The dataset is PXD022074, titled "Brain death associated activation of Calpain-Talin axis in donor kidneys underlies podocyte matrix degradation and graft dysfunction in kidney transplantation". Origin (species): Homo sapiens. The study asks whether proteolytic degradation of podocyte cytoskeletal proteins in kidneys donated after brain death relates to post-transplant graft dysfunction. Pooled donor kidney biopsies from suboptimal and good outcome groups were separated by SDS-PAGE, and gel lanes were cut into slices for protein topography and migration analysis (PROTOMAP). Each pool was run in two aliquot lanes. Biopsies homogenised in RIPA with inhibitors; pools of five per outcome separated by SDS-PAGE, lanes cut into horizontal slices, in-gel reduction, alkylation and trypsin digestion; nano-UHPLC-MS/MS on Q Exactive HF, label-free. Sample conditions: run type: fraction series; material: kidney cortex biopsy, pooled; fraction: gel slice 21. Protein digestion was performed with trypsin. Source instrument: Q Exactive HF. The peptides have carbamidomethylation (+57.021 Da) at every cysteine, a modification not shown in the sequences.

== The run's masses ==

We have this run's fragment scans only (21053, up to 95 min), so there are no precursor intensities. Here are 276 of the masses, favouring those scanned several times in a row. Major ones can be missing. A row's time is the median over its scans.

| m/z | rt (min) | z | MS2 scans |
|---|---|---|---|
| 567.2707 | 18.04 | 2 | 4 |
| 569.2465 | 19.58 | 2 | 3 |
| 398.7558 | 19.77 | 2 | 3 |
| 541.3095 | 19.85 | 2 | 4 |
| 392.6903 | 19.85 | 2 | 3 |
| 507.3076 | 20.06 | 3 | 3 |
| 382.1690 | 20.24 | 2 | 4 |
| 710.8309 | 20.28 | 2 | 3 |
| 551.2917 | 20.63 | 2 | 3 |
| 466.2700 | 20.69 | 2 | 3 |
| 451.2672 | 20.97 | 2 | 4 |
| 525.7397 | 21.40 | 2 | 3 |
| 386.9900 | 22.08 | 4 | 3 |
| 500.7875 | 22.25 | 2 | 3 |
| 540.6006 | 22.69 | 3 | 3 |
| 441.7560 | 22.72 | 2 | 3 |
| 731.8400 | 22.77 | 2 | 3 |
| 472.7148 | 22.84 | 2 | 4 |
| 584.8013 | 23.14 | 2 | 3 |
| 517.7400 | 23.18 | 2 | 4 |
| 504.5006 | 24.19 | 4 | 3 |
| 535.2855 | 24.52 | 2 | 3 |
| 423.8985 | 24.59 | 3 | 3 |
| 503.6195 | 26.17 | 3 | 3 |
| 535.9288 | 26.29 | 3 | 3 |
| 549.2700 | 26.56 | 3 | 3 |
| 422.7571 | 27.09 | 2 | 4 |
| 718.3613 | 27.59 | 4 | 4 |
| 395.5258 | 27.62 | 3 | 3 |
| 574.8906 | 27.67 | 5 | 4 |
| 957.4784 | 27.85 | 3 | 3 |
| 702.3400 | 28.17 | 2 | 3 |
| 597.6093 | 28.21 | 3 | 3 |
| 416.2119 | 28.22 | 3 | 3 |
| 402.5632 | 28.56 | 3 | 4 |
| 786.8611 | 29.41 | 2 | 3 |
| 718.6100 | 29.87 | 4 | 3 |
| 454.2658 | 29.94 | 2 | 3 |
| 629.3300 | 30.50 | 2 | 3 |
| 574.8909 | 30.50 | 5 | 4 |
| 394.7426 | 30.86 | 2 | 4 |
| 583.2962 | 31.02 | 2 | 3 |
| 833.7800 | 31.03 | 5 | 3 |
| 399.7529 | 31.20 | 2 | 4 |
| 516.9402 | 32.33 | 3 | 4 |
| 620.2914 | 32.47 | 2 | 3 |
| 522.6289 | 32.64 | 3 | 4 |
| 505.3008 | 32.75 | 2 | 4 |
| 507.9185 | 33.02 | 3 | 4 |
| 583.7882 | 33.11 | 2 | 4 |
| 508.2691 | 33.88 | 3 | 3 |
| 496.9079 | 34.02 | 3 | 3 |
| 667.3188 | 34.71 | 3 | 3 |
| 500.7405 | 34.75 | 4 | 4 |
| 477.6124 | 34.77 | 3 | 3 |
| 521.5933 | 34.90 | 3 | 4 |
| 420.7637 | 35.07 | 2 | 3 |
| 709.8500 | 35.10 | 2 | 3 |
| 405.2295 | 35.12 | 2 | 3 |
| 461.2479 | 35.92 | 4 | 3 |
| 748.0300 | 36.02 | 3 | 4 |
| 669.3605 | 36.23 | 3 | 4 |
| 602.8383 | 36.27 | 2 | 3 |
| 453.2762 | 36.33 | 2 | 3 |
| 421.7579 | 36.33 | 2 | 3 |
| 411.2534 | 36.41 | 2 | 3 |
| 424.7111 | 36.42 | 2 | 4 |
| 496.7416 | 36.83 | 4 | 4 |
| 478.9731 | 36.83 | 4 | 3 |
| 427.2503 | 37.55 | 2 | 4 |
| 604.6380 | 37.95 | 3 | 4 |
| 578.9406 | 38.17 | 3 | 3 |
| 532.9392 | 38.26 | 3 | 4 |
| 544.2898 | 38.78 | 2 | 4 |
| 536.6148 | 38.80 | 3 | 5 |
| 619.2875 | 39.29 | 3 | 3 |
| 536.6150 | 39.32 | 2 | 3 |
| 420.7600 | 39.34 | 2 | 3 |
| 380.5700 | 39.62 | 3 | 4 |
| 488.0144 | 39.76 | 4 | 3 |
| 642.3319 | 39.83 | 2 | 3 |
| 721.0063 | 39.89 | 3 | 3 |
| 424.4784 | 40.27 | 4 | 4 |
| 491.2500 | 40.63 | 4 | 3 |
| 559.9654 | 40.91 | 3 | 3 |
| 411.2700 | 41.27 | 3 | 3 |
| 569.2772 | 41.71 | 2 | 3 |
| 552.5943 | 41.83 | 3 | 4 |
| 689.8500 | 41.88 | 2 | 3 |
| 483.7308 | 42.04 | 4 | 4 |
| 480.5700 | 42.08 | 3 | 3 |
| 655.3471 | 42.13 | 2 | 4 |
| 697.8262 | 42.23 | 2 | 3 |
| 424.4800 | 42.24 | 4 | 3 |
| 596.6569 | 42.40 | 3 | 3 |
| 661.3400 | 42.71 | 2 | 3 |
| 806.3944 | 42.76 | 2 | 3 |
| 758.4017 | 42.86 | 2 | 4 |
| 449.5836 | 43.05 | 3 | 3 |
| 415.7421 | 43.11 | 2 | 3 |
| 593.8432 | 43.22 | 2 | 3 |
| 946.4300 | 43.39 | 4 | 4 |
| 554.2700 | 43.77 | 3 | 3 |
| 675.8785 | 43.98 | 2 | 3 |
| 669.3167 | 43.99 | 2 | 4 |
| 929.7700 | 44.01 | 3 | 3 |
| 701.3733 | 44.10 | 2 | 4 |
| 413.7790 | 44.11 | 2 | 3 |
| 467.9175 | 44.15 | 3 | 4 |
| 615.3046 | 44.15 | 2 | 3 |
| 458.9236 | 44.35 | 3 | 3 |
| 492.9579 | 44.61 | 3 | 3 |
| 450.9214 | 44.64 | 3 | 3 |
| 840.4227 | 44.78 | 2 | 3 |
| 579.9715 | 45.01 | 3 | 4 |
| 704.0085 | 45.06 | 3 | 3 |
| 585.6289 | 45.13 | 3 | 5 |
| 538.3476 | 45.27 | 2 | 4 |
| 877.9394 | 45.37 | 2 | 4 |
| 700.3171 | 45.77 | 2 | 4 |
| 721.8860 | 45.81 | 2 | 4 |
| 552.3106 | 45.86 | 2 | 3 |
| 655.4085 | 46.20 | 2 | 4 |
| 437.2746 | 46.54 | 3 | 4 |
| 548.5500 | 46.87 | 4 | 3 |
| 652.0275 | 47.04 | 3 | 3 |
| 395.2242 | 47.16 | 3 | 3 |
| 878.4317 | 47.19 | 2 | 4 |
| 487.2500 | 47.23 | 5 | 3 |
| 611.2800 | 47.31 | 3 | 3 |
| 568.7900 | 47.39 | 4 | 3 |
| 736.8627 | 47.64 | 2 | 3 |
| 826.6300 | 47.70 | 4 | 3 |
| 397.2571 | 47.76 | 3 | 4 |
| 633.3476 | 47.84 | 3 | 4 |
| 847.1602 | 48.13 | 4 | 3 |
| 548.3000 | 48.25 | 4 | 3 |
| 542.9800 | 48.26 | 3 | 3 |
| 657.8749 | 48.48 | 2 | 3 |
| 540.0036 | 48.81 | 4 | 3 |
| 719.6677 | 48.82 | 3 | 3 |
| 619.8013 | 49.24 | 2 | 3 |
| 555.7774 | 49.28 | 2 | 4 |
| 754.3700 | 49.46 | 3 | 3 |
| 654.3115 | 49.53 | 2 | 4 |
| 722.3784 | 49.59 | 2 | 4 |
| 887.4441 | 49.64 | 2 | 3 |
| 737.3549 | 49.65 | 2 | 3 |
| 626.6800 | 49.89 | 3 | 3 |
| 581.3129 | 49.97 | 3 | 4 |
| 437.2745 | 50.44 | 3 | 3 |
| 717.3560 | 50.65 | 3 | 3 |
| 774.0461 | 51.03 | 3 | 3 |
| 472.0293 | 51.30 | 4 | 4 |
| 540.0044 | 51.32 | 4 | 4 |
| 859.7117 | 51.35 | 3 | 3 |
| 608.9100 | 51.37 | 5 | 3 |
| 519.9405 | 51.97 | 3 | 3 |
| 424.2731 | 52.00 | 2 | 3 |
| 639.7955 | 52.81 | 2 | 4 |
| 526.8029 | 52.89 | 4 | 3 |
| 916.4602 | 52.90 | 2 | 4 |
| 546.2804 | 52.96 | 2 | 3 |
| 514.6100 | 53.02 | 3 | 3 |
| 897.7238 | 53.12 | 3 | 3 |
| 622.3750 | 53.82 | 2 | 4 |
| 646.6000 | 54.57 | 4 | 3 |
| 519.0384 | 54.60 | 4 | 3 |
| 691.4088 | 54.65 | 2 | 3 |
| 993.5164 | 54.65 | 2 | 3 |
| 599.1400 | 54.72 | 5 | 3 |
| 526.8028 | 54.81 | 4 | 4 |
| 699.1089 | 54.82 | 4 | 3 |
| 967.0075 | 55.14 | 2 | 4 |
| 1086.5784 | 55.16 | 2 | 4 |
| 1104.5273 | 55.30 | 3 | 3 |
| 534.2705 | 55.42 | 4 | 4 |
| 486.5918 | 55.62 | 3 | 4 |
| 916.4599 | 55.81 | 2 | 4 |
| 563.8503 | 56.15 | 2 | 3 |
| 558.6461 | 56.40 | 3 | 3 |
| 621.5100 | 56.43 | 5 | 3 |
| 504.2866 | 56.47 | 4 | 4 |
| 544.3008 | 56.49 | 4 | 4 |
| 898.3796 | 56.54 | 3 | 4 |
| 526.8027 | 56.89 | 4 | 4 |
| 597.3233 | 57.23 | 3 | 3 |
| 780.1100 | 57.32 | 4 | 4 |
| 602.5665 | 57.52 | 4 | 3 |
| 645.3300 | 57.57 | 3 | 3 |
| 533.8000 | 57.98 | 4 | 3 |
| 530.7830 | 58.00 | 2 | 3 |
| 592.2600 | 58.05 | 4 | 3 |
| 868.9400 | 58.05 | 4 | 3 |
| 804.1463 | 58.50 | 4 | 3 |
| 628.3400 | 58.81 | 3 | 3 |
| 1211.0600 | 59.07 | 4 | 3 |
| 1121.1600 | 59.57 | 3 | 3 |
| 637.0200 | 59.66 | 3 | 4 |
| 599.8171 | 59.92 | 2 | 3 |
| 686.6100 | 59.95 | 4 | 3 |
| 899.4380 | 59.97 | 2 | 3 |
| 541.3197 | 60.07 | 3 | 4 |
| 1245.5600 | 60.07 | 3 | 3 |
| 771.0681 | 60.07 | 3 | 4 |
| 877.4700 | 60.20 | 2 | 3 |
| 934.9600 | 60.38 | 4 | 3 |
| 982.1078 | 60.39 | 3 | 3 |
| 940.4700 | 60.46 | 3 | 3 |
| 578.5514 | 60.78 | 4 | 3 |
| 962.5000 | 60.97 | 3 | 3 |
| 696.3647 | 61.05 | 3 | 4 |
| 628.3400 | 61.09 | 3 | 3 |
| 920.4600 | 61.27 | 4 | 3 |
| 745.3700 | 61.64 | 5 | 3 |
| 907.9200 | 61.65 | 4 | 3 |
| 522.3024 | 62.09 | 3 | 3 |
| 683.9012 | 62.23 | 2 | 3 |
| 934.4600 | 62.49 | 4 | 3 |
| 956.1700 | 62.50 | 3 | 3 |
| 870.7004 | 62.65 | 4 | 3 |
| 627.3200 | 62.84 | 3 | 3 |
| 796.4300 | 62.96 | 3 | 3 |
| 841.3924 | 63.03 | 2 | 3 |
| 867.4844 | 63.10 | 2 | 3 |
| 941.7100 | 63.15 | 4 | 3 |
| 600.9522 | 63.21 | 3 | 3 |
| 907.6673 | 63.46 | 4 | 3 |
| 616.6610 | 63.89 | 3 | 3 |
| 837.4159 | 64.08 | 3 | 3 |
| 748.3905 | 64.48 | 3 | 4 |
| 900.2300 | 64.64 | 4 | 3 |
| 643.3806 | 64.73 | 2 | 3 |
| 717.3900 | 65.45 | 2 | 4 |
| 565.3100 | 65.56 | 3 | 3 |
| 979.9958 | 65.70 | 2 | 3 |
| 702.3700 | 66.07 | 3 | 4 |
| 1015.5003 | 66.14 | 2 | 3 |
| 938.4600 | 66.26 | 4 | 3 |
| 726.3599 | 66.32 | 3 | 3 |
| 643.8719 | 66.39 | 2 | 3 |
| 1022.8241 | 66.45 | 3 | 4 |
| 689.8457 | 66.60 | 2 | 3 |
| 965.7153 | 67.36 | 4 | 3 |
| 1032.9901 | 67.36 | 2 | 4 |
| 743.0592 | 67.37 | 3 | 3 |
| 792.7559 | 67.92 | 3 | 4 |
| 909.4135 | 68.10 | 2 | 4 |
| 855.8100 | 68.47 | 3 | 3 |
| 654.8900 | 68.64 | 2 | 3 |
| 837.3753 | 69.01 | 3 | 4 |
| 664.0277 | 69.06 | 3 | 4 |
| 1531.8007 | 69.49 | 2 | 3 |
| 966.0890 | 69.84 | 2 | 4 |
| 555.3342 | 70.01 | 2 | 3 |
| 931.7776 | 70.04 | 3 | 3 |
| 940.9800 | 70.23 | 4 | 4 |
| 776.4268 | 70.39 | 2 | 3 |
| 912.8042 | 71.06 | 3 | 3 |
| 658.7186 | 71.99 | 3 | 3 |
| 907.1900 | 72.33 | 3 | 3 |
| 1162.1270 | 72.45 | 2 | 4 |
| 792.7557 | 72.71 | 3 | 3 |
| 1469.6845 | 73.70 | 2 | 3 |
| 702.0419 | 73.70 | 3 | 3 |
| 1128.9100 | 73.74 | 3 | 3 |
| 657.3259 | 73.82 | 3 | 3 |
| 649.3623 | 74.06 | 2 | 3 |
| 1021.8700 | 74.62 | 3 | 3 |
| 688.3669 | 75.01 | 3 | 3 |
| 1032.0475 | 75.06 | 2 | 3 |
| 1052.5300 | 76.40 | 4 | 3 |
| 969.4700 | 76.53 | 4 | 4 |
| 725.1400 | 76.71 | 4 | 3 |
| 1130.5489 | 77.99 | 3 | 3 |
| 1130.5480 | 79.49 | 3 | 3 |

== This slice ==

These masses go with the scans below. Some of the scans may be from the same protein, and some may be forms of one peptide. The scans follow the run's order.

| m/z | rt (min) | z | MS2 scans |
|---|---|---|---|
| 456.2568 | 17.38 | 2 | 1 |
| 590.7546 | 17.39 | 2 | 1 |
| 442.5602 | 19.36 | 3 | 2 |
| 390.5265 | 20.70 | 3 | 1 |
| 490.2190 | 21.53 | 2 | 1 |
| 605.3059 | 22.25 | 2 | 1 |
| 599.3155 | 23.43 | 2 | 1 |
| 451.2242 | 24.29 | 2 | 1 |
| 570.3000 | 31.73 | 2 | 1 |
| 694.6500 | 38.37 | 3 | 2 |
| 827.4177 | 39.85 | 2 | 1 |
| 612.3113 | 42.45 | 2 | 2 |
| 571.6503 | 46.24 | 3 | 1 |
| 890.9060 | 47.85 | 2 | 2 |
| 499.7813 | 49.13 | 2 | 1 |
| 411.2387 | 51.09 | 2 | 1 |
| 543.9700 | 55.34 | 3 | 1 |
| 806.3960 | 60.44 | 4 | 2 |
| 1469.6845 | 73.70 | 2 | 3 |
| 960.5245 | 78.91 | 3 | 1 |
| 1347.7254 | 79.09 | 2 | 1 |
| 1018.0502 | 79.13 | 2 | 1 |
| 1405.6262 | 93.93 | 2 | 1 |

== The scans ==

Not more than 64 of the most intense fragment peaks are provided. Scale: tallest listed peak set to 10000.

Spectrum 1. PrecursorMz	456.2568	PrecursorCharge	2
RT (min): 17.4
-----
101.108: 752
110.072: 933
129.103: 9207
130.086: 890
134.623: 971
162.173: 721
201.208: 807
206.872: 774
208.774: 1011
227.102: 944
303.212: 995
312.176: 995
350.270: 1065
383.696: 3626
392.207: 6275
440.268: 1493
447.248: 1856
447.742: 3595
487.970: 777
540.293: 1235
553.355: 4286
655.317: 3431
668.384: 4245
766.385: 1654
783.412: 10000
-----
Matches:
1. KDDLHRK [near certain]
From: Transmembrane protein 11, mitochondrial (TMEM11, P17152)
Labelled peaks: y2 303.212; y3 440.268; y4 553.355; y5 668.384; y6 783.412; y6²⁺ 392.207; y1-H2O 129.103; y1-NH3 130.086; y6-NH3 766.385; y6-NH3²⁺ 383.696; b2-NH3 227.102; a1 101.108; p-H2O²⁺ 447.248; p-NH3²⁺ 447.742; imm(H) 110.072

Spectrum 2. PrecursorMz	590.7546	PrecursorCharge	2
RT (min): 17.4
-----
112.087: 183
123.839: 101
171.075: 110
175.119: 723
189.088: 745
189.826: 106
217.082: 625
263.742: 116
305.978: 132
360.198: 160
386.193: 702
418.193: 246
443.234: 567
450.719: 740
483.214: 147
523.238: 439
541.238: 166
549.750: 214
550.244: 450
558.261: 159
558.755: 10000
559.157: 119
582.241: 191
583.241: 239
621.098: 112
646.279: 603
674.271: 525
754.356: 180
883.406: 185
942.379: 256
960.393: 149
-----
Matches:
1. SEEGRDM[Oxidation]ANR [near certain]
From: Rho-related GTP-binding protein RhoC (RHOC, P08134)
Labelled peaks: y1 175.119; y3 360.198; y7²⁺ 418.193; b2 217.082; b6 674.271; y4-CH4SO 443.234; y5-CH4SO 558.261; y7-CH4SO²⁺ 386.193; b5-H2O 541.238; a2 189.088; a6 646.279; p-CH4SO²⁺ 558.755; p-NH3²⁺ 582.241; imm(R-NH3) 112.087

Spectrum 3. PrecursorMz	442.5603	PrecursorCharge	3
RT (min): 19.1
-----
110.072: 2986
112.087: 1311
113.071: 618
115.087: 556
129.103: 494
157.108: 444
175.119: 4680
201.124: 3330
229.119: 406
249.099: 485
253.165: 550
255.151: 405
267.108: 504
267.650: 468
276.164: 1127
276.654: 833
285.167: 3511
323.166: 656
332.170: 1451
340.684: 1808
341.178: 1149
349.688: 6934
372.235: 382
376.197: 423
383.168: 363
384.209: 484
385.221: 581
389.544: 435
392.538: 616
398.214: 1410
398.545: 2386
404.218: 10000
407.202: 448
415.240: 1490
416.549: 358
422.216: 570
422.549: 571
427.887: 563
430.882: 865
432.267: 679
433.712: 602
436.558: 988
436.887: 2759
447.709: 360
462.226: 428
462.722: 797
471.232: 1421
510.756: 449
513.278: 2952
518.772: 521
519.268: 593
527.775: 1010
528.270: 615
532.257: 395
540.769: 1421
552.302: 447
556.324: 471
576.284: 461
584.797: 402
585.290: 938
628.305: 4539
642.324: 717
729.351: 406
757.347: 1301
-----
Matches:
1. DLRQDEHTRR [near certain]
From: Rho-related GTP-binding protein RhoC (RHOC, P08134)
Labelled peaks: y1 175.119; y3 432.267; y4²⁺ 285.167; y5²⁺ 349.688; y6²⁺ 407.202; y7²⁺ 471.232; y9³⁺ 404.218; b2 229.119; b3 385.221; b4 513.278; b5 628.305; b6 757.347; b7²⁺ 447.709; b9²⁺ 576.284; y1-H2O 157.108; y3-NH3 415.240; y4-NH3 552.302; y4-H2O²⁺ 276.164; y4-NH3²⁺ 276.654; y5-H2O²⁺ 340.684; y5-NH3²⁺ 341.178; y7-H2O²⁺ 462.226; y7-NH3²⁺ 462.722; y8-NH3²⁺ 540.769; a2 201.124; a6 729.351; p-H2O³⁺ 436.558; p-NH3³⁺ 436.887; internal EH-H2O 249.099; internal EH 267.108; imm(H) 110.072; imm(R-NH3) 112.087

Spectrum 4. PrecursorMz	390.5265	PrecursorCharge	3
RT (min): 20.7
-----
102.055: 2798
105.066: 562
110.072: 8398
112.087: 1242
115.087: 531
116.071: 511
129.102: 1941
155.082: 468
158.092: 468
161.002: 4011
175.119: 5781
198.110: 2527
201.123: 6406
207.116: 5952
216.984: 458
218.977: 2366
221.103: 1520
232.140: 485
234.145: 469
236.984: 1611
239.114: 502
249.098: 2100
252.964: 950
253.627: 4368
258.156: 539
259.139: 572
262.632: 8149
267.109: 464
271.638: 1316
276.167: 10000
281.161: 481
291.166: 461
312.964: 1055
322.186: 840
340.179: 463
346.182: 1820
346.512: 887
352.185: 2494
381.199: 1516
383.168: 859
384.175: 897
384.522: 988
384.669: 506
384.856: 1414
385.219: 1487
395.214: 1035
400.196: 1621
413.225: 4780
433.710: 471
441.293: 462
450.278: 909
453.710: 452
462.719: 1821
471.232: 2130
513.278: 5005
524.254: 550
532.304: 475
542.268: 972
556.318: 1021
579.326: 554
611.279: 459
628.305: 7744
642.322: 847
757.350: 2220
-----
Against scan 3, this peptide measures about 156.10 Da lighter. Recurring here: scan 3's b3, b4, b5, b6 and y1. Shifted by that mass, divided by the ion's charge: scan 3's y3 to 276.167 (y2 here), y4²⁺ to 207.116 (y3²⁺ here), y5²⁺ to 271.638 (y4²⁺ here), y9³⁺ to 352.185 (y8³⁺ here).
Matches:
1. DLRQDEHTR [near certain]
From: Rho-related GTP-binding protein RhoC (RHOC, P08134)
Labelled peaks: y1 175.119; y2 276.167; y3 413.225; y3²⁺ 207.116; y4 542.268; y4²⁺ 271.638; y7²⁺ 471.232; y8³⁺ 352.185; b3 385.219; b4 513.278; b5 628.305; b6 757.350; y1-NH3 158.092; y2-H2O 258.156; y2-NH3 259.139; y3-H2O 395.214; y3-H2O²⁺ 198.110; y4-H2O 524.254; y4-H2O²⁺ 262.632; y6-H2O²⁺ 384.175; y6-NH3²⁺ 384.669; y7-NH3²⁺ 462.719; b5-NH3 611.279; a2 201.123; p-H2O³⁺ 384.522; p-NH3³⁺ 384.856; internal HT-H2O 221.103; internal HT 239.114; internal EH-H2O 249.098; internal EH 267.109; internal RQD 400.196; imm(E) 102.055; imm(H) 110.072; imm(R-NH3) 112.087

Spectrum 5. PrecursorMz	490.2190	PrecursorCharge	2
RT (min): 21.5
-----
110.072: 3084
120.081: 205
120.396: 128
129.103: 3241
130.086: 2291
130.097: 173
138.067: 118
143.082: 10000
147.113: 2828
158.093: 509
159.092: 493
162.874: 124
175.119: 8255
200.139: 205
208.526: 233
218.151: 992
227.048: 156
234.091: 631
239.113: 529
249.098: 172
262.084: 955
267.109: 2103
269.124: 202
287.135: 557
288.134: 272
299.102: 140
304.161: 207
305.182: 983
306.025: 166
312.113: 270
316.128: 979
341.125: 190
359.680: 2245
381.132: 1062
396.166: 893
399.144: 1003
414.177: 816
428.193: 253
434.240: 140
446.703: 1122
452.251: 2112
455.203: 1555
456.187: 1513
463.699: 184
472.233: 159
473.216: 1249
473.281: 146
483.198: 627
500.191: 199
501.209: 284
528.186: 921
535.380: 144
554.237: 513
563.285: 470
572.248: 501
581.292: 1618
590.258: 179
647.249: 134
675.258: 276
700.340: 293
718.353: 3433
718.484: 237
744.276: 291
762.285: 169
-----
Matches:
1. [Carbamyl]-SMHEFSAK [likely]
From: Phospholipid hydroperoxide glutathione peroxidase GPX4 (GPX4, P36969), if the peptide is right
Labelled peaks: y1 147.113; y2 218.151; y3 305.182; y4 452.251; y5 581.292; y6 718.353; y6²⁺ 359.680; b2 262.084; b3 399.144; b4 528.186; b5 675.258; b6 762.285; y1-H2O 129.103; y1-NH3 130.086; y2-H2O 200.139; y4-H2O 434.240; y5-H2O 563.285; y6-H2O 700.340; b3-H2O 381.132; b6-H2O 744.276; a2 234.091; a4 500.191; internal HEF-H2O 396.166; internal HEF 414.177; internal HEFS 501.209; imm(H) 110.072; imm(F) 120.081

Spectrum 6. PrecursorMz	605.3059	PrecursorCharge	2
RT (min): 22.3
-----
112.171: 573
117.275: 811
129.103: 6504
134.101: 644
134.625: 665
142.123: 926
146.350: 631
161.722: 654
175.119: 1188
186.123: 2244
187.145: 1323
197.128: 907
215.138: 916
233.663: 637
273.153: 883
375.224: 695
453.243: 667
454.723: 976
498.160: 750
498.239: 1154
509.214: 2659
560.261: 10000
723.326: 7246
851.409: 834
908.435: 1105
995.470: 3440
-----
Matches:
1. LTSGKYPQCR [near certain]
From: Ribonuclease K6 (RNASE6, Q93091)
Labelled peaks: y1 175.119; y4 560.261; y5 723.326; y6 851.409; y7 908.435; y7²⁺ 454.723; y8 995.470; y8²⁺ 498.239; b2 215.138; b2-H2O 197.128; a2 187.145; internal GK 186.123; internal SGK 273.153

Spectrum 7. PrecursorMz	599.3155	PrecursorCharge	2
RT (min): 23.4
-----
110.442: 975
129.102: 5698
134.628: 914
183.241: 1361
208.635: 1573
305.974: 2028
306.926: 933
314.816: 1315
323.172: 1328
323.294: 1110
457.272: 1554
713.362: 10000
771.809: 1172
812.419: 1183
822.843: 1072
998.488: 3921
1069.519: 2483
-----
Matches:
1. KAGEVPSPEAGR [very likely]
From: Mitochondrial fission process protein 1 (MTFP1, Q9UDX5)
Labelled peaks: y7 713.362; y8 812.419; y10 998.488; y11 1069.519

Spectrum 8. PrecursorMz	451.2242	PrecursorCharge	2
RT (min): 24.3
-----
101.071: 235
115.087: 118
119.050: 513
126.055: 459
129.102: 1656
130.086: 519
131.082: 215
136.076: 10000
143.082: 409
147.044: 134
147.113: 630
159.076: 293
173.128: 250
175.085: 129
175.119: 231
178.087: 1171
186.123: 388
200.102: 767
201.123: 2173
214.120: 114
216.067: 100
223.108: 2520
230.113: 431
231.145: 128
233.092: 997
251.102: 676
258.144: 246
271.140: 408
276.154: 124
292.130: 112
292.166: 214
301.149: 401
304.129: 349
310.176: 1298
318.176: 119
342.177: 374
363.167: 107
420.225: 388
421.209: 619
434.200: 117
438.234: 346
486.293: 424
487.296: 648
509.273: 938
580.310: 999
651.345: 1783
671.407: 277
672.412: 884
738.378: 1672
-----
Matches:
1. YSAAAQYK [near certain]
From: Ribonuclease K6 (RNASE6, Q93091)
Labelled peaks: y1 147.113; y2 310.176; y3 438.234; y4 509.273; y5 580.310; y6 651.345; y7 738.378; b2 251.102; y1-H2O 129.102; y1-NH3 130.086; y2-H2O 292.166; y3-H2O 420.225; y3-NH3 421.209; b2-H2O 233.092; b3-H2O 304.129; a2 223.108; internal AA-CO 115.087; internal SA-CO 131.082; internal AA 143.082; internal SA 159.076; internal AQ 200.102; internal AAA 214.120; internal SAA 230.113; internal AAQ 271.140; internal QY 292.130; internal SAAA 301.149; internal AAAQ 342.177; internal AQY 363.167; internal AAQY 434.200; imm(Q) 101.071; imm(Y) 136.076

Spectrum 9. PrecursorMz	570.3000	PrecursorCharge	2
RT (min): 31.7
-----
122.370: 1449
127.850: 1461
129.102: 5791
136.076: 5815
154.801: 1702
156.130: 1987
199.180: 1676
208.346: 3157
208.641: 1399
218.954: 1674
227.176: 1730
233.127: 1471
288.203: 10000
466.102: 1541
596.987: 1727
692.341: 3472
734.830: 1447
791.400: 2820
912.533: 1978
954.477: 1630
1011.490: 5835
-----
Matches:
1. KGYVMASDLR [near certain]
From: Calmodulin-like protein 4 (CALML4, Q96GE6)
Labelled peaks: y2 288.203; y6 692.341; y7 791.400; y8 954.477; y9 1011.490; imm(Y) 136.076

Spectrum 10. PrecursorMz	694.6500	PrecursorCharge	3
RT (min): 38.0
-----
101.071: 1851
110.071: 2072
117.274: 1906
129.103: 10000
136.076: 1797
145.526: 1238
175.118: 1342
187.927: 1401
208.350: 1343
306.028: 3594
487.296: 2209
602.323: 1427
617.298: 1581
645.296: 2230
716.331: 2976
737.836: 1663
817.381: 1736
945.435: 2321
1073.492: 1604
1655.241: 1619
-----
Matches:
1. EREMVATQQEM[Oxidation]MDAQLR [toss-up]
2. EREMVATQQEMM[Oxidation]DAQLR [toss-up]
Localization is not certain.
From: NADH dehydrogenase [ubiquinone] 1 beta subcomplex subunit 7 (NDUFB7, P17568)
Labelled peaks for the leading candidate: y1 175.118; y4 487.296; y5 602.323; b5 645.296; b6 716.331; b7 817.381; b8 945.435; b9 1073.492; a5 617.298; imm(Q) 101.071

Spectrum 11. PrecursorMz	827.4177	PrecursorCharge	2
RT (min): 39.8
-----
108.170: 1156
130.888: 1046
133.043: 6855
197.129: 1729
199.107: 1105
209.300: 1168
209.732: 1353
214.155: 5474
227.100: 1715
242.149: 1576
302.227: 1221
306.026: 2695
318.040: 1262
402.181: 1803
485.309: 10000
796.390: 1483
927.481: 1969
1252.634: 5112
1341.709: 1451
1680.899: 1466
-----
Matches:
1. QICPEVENAQPGALK [very likely]
From: Medium-chain acyl-CoA ligase ACSF2, mitochondrial (ACSF2, Q96CM8)
Labelled peaks: y5 485.309; y9 927.481; y12 1252.634; b2 242.149; b3 402.181; a2 214.155; internal PE-CO 199.107; internal PE 227.100; imm(C(cam)) 133.043

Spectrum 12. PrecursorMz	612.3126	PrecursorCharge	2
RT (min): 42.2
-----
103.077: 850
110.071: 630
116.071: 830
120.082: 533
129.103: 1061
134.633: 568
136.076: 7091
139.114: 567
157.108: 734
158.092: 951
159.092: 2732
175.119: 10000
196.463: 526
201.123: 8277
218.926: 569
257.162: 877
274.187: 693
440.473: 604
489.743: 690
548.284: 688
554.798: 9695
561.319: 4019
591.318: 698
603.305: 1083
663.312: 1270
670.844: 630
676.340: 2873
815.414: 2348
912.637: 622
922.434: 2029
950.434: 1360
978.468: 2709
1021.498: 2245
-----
Matches:
1. DLYRDTWVR [near certain]
From: Mitochondrial fission process protein 1 (MTFP1, Q9UDX5)
Labelled peaks: y1 175.119; y2 274.187; y4 561.319; y5 676.340; y8²⁺ 554.798; b4 548.284; b5 663.312; b7 950.434; y1-H2O 157.108; y1-NH3 158.092; y2-NH3 257.162; y6-NH3 815.414; y7-NH3 978.468; y7-NH3²⁺ 489.743; a2 201.123; p-H2O²⁺ 603.305; imm(Y) 136.076; imm(W) 159.092

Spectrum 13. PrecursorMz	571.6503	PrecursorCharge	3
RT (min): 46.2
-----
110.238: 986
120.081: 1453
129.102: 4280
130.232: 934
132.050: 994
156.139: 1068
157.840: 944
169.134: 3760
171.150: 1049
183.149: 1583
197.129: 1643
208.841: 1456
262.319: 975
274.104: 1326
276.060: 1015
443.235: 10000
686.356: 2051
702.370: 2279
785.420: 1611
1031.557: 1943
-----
Matches:
1. LPVSEGVFVVKDPNGR [very likely]
From: Lysosomal alpha-mannosidase (MAN2B1, O00754)
Labelled peaks: y4 443.235; y6 686.356; y7 785.420; y9 1031.557; y13²⁺ 702.370; a2 183.149; internal PV-CO 169.134; internal PV 197.129; internal SEG 274.104; imm(F) 120.081

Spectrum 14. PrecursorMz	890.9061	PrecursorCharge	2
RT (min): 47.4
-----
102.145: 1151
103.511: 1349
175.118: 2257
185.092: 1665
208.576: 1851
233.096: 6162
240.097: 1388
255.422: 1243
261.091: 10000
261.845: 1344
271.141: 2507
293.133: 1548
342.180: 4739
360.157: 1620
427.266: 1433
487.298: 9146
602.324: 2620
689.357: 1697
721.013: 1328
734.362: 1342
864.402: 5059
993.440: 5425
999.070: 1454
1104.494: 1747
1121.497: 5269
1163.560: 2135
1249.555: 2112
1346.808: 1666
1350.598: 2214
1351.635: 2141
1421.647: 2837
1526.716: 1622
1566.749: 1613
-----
Matches:
1. EMVATQQEMMDAQLR [near certain]
From: NADH dehydrogenase [ubiquinone] 1 beta subcomplex subunit 7 (NDUFB7, P17568)
Labelled peaks: y1 175.118; y4 487.298; y5 602.324; y7 864.402; y8 993.440; y9 1121.497; y10 1249.555; y11 1350.598; y12 1421.647; b2 261.091; b3 360.157; y9-NH3 1104.494; a2 233.096

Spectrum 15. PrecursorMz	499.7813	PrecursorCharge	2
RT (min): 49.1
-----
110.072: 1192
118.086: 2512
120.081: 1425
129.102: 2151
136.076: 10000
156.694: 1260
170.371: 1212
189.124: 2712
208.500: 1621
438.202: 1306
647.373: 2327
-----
Matches:
1. KIYELYAV [very likely]
From: Transmembrane protein 11, mitochondrial (TMEM11, P17152)
Labelled peaks: y1 118.086; y2 189.124; b5 647.373; imm(Y) 136.076

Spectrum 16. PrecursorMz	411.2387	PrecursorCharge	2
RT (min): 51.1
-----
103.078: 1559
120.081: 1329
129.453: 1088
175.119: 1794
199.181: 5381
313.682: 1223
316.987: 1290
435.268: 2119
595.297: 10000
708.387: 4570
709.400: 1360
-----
Matches:
1. ILFAMAR [very likely]
From: Isoform 2 of Cationic amino acid transporter 2 (SLC7A2, P52569-2)
Labelled peaks: y1 175.119; y5 595.297; y6 708.387; a2 199.181; imm(F) 120.081

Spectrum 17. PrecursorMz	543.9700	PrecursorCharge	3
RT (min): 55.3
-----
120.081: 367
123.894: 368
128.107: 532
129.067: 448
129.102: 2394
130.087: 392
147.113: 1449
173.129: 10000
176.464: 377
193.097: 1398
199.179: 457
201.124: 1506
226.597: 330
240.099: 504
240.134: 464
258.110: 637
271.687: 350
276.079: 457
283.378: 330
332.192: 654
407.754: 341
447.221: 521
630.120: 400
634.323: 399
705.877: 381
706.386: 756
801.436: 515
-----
Matches: no confident match

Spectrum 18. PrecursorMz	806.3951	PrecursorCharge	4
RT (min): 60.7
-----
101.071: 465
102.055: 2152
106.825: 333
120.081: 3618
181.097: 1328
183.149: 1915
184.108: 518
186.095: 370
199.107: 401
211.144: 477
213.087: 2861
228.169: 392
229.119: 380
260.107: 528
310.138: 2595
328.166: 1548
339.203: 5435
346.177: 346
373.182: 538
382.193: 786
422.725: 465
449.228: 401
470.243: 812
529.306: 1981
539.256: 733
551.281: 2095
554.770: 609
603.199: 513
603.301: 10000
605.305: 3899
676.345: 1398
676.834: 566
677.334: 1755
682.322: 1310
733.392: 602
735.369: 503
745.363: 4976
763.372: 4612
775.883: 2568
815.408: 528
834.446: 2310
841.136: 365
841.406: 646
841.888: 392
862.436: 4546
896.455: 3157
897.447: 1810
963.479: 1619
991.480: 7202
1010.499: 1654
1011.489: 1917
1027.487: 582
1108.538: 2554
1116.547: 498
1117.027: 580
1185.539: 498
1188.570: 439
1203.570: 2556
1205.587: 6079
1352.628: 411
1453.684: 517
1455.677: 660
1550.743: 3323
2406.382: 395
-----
Matches:
1. RYLGDASVEPDPLQMPTFPPDYGFPERK [near certain]
From: NADH dehydrogenase [ubiquinone] 1 beta subcomplex subunit 7 (NDUFB7, P17568)
Labelled peaks: y4 529.306; y6 733.392; y7 896.455; y8 1011.489; y9 1108.538; y9²⁺ 554.770; y10 1205.587; y10²⁺ 603.301; y11²⁺ 676.834; y12 1453.684; y13 1550.743; y13²⁺ 775.883; y14²⁺ 841.406; y17²⁺ 1010.499; y19²⁺ 1116.547; b5 605.305; b6 676.345; b7 763.372; b7²⁺ 382.193; b8 862.436; b9 991.480; b11 1203.570; y10-NH3 1188.570; b7-H2O 745.363; b7-H2O²⁺ 373.182; b8-H2O²⁺ 422.725; b11-H2O 1185.539; a8 834.446; internal PT-H2O 181.097; internal PL-CO 183.149; internal PT 199.107; internal PL 211.144; internal PD 213.087; internal VE 229.119; internal QM 260.107; internal PDP 310.138; internal PTF-H2O 328.166; internal PLQ 339.203; internal PTF 346.177; internal PLQM 470.243; internal PDPLQ 551.281; internal PDPLQM 682.322; imm(Q) 101.071; imm(E) 102.055; imm(F) 120.081

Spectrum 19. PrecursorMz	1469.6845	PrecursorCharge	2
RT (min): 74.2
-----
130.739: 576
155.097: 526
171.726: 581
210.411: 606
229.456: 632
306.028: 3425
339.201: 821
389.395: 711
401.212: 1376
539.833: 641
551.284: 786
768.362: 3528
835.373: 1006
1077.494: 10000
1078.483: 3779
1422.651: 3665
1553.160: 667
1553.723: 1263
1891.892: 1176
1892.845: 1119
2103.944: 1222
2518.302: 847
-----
Matches:
1. YLGDASVEPDPLQMPTFPPDYGFPER [very likely]
From: NADH dehydrogenase [ubiquinone] 1 beta subcomplex subunit 7 (NDUFB7, P17568)
Labelled peaks: y3 401.212; y6 768.362; y9 1077.494; y12 1422.651; y13 1553.723; y16 1891.892; y18 2103.944; b8 835.373; internal PLQ 339.201

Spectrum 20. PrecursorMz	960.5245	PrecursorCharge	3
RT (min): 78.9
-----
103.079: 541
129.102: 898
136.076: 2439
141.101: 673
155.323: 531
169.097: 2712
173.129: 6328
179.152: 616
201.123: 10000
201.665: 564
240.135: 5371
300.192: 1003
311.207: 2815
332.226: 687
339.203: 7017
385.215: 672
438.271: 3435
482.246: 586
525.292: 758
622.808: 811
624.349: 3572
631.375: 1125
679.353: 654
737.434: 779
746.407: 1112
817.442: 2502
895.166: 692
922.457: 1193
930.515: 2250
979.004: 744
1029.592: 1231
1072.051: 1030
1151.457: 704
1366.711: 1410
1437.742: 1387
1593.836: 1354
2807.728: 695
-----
Matches:
1. SLVPAAVVWLSYGVASSYVLADAIDKGK [near certain]
From: Mitochondrial fission process protein 1 (MTFP1, Q9UDX5)
Labelled peaks: y3 332.226; y6 631.375; y7 746.407; y8 817.442; y9 930.515; y10 1029.592; y13 1366.711; y14 1437.742; y16 1593.836; y18²⁺ 922.457; y19²⁺ 979.004; y20²⁺ 1072.051; b2 201.123; b3 300.192; y1-H2O 129.102; a2 173.129; internal PA-CO 141.101; internal PA 169.097; internal PAA 240.135; internal VPAA 339.203; internal PAAVV 438.271; internal PAAVVW 624.349; imm(Y) 136.076

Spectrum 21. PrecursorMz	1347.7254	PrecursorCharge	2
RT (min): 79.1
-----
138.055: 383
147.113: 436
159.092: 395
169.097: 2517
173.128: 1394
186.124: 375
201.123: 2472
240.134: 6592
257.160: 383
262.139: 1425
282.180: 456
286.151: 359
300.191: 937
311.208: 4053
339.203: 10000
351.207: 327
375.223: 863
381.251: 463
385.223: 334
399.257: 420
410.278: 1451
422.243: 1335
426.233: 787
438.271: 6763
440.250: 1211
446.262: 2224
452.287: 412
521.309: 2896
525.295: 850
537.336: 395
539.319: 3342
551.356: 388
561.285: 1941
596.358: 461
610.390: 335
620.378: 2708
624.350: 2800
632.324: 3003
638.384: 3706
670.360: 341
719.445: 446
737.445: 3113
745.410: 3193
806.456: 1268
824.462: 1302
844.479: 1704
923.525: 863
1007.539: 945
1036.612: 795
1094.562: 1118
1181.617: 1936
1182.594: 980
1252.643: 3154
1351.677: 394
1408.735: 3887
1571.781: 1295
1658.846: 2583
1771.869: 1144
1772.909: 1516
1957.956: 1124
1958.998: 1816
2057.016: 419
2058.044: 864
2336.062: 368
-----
Relative to scan 20, this peptide measures about 185.12 Da lighter. The peaks in common include that scan's b2 and b3. Moved by the same mass: scan 20's y3 to 147.113 (y1 here), y6 to 446.262 (y4 here), y7 to 561.285 (y5 here), y8 to 632.324 (y6 here), y9 to 745.410 (y7 here).
Matches:
1. SLVPAAVVWLSYGVASSYVLADAIDK [near certain]
From: Mitochondrial fission process protein 1 (MTFP1, Q9UDX5)
Labelled peaks: y1 147.113; y2 262.139; y3 375.223; y4 446.262; y5 561.285; y6 632.324; y7 745.410; y8 844.479; y9 1007.539; y10 1094.562; y11 1181.617; y12 1252.643; y14 1408.735; y15 1571.781; y16 1658.846; y18 1957.956; b2 201.123; b3 300.191; b6 539.319; b7 638.384; b8 737.445; b9 923.525; b10 1036.612; b3-H2O 282.180; b6-H2O 521.309; b7-H2O 620.378; b8-H2O 719.445; a2 173.128; a7 610.390; internal PA 169.097; internal PAA 240.134; internal VPAA 339.203; internal LVPA 381.251; internal VVW 385.223; internal PAAVV 438.271; internal PAAVVW 624.350; imm(W) 159.092

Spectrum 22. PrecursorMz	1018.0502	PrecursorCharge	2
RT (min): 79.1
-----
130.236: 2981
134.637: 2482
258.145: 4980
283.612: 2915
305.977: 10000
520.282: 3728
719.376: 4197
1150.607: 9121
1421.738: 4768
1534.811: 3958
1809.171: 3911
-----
Matches:
1. AATSGILSALGNFLAQMIEK [very likely]
From: Peroxisomal membrane protein 2 (PXMP2, Q9NR77)
Labelled peaks: y4 520.282; y6 719.376; y10 1150.607; y13 1421.738; y14 1534.811; y2-H2O 258.145

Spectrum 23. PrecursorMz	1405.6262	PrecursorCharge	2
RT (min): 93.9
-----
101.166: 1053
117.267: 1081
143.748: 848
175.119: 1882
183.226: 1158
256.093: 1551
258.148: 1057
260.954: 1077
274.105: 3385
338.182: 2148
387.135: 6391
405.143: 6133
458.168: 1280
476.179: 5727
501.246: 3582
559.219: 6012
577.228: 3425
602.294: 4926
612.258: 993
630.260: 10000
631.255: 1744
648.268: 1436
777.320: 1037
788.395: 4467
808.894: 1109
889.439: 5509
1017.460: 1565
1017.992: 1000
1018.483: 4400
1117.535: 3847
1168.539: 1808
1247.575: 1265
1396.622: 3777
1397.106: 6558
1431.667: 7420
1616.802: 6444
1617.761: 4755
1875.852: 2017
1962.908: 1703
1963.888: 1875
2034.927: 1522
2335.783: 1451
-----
Matches:
1. [Acetyl]-SGSMATAEASGSDGKGQEVETSVTYYR [near certain]
From: Cytochrome b5 type B (CYB5B, O43169)
Labelled peaks: y1 175.119; y2 338.182; y3 501.246; y4 602.294; y6 788.395; y7 889.439; y8 1018.483; y9 1117.535; y12 1431.667; y14 1616.802; y14²⁺ 808.894; y17 1875.852; y18 1962.908; y19²⁺ 1017.460; b3 274.105; b4 405.143; b5 476.179; b6 577.228; b7 648.268; b8 777.320; b3-H2O 256.093; b4-H2O 387.135; b5-H2O 458.168; b6-H2O 559.219; b7-H2O 630.260; p-H2O²⁺ 1396.622; p-NH3²⁺ 1397.106

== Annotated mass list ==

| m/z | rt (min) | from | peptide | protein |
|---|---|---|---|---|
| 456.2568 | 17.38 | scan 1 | KDDLHRK | TMEM11 |
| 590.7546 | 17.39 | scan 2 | SEEGRDM[Oxidation]ANR | RHOC |
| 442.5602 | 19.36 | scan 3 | DLRQDEHTRR | RHOC |
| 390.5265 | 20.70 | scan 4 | DLRQDEHTR | RHOC |
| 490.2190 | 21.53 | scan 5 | [Carbamyl]-SMHEFSAK (uncertain) | GPX4, if the peptide is right |
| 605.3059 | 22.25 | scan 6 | LTSGKYPQCR | RNASE6 |
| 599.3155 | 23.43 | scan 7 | KAGEVPSPEAGR | MTFP1 |
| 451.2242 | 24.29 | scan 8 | YSAAAQYK | RNASE6 |
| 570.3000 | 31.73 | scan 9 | KGYVMASDLR | CALML4 |
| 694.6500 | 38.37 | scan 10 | EREMVATQQEM[Oxidation]MDAQLR (site uncertain) | NDUFB7 |
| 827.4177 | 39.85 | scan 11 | QICPEVENAQPGALK | ACSF2 |
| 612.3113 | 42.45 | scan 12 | DLYRDTWVR | MTFP1 |
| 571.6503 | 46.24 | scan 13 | LPVSEGVFVVKDPNGR | MAN2B1 |
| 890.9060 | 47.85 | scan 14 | EMVATQQEMMDAQLR | NDUFB7 |
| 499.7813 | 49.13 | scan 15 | KIYELYAV | TMEM11 |
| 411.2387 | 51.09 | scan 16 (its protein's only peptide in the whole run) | ILFAMAR | SLC7A2 (rests on one peptide) |
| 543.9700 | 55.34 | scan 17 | unknown | - |
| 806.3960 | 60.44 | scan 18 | RYLGDASVEPDPLQMPTFPPDYGFPERK | NDUFB7 |
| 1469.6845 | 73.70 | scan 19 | YLGDASVEPDPLQMPTFPPDYGFPER | NDUFB7 |
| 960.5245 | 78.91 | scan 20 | SLVPAAVVWLSYGVASSYVLADAIDKGK | MTFP1 |
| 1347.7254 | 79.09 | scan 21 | SLVPAAVVWLSYGVASSYVLADAIDK | MTFP1 |
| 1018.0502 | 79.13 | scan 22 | AATSGILSALGNFLAQMIEK | PXMP2 |
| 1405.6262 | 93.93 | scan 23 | [Acetyl]-SGSMATAEASGSDGKGQEVETSVTYYR | CYB5B |

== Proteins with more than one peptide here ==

- Scans 1 and 15: 2 peptides of Transmembrane protein 11, mitochondrial (TMEM11, P17152). These scans cover residues 162-168 and 185-192 of its 192 residues.
- Scans 2, 3 and 4: 3 peptides of Rho-related GTP-binding protein RhoC (RHOC, P08134). These scans cover residues 120-129 and 141-150 of its 193 residues.
- Scans 6 and 8: 2 peptides of Ribonuclease K6 (RNASE6, Q93091). These scans cover residues 106-123 of its 150 residues.
- Scans 7, 12, 20 and 21: 4 peptides of Mitochondrial fission process protein 1 (MTFP1, Q9UDX5). These scans cover residues 12-20 and 34-73 of its 166 residues.
- Scans 10, 14, 18 and 19: 4 peptides of NADH dehydrogenase [ubiquinone] 1 beta subcomplex subunit 7 (NDUFB7, P17568). These scans cover residues 8-52 of its 137 residues.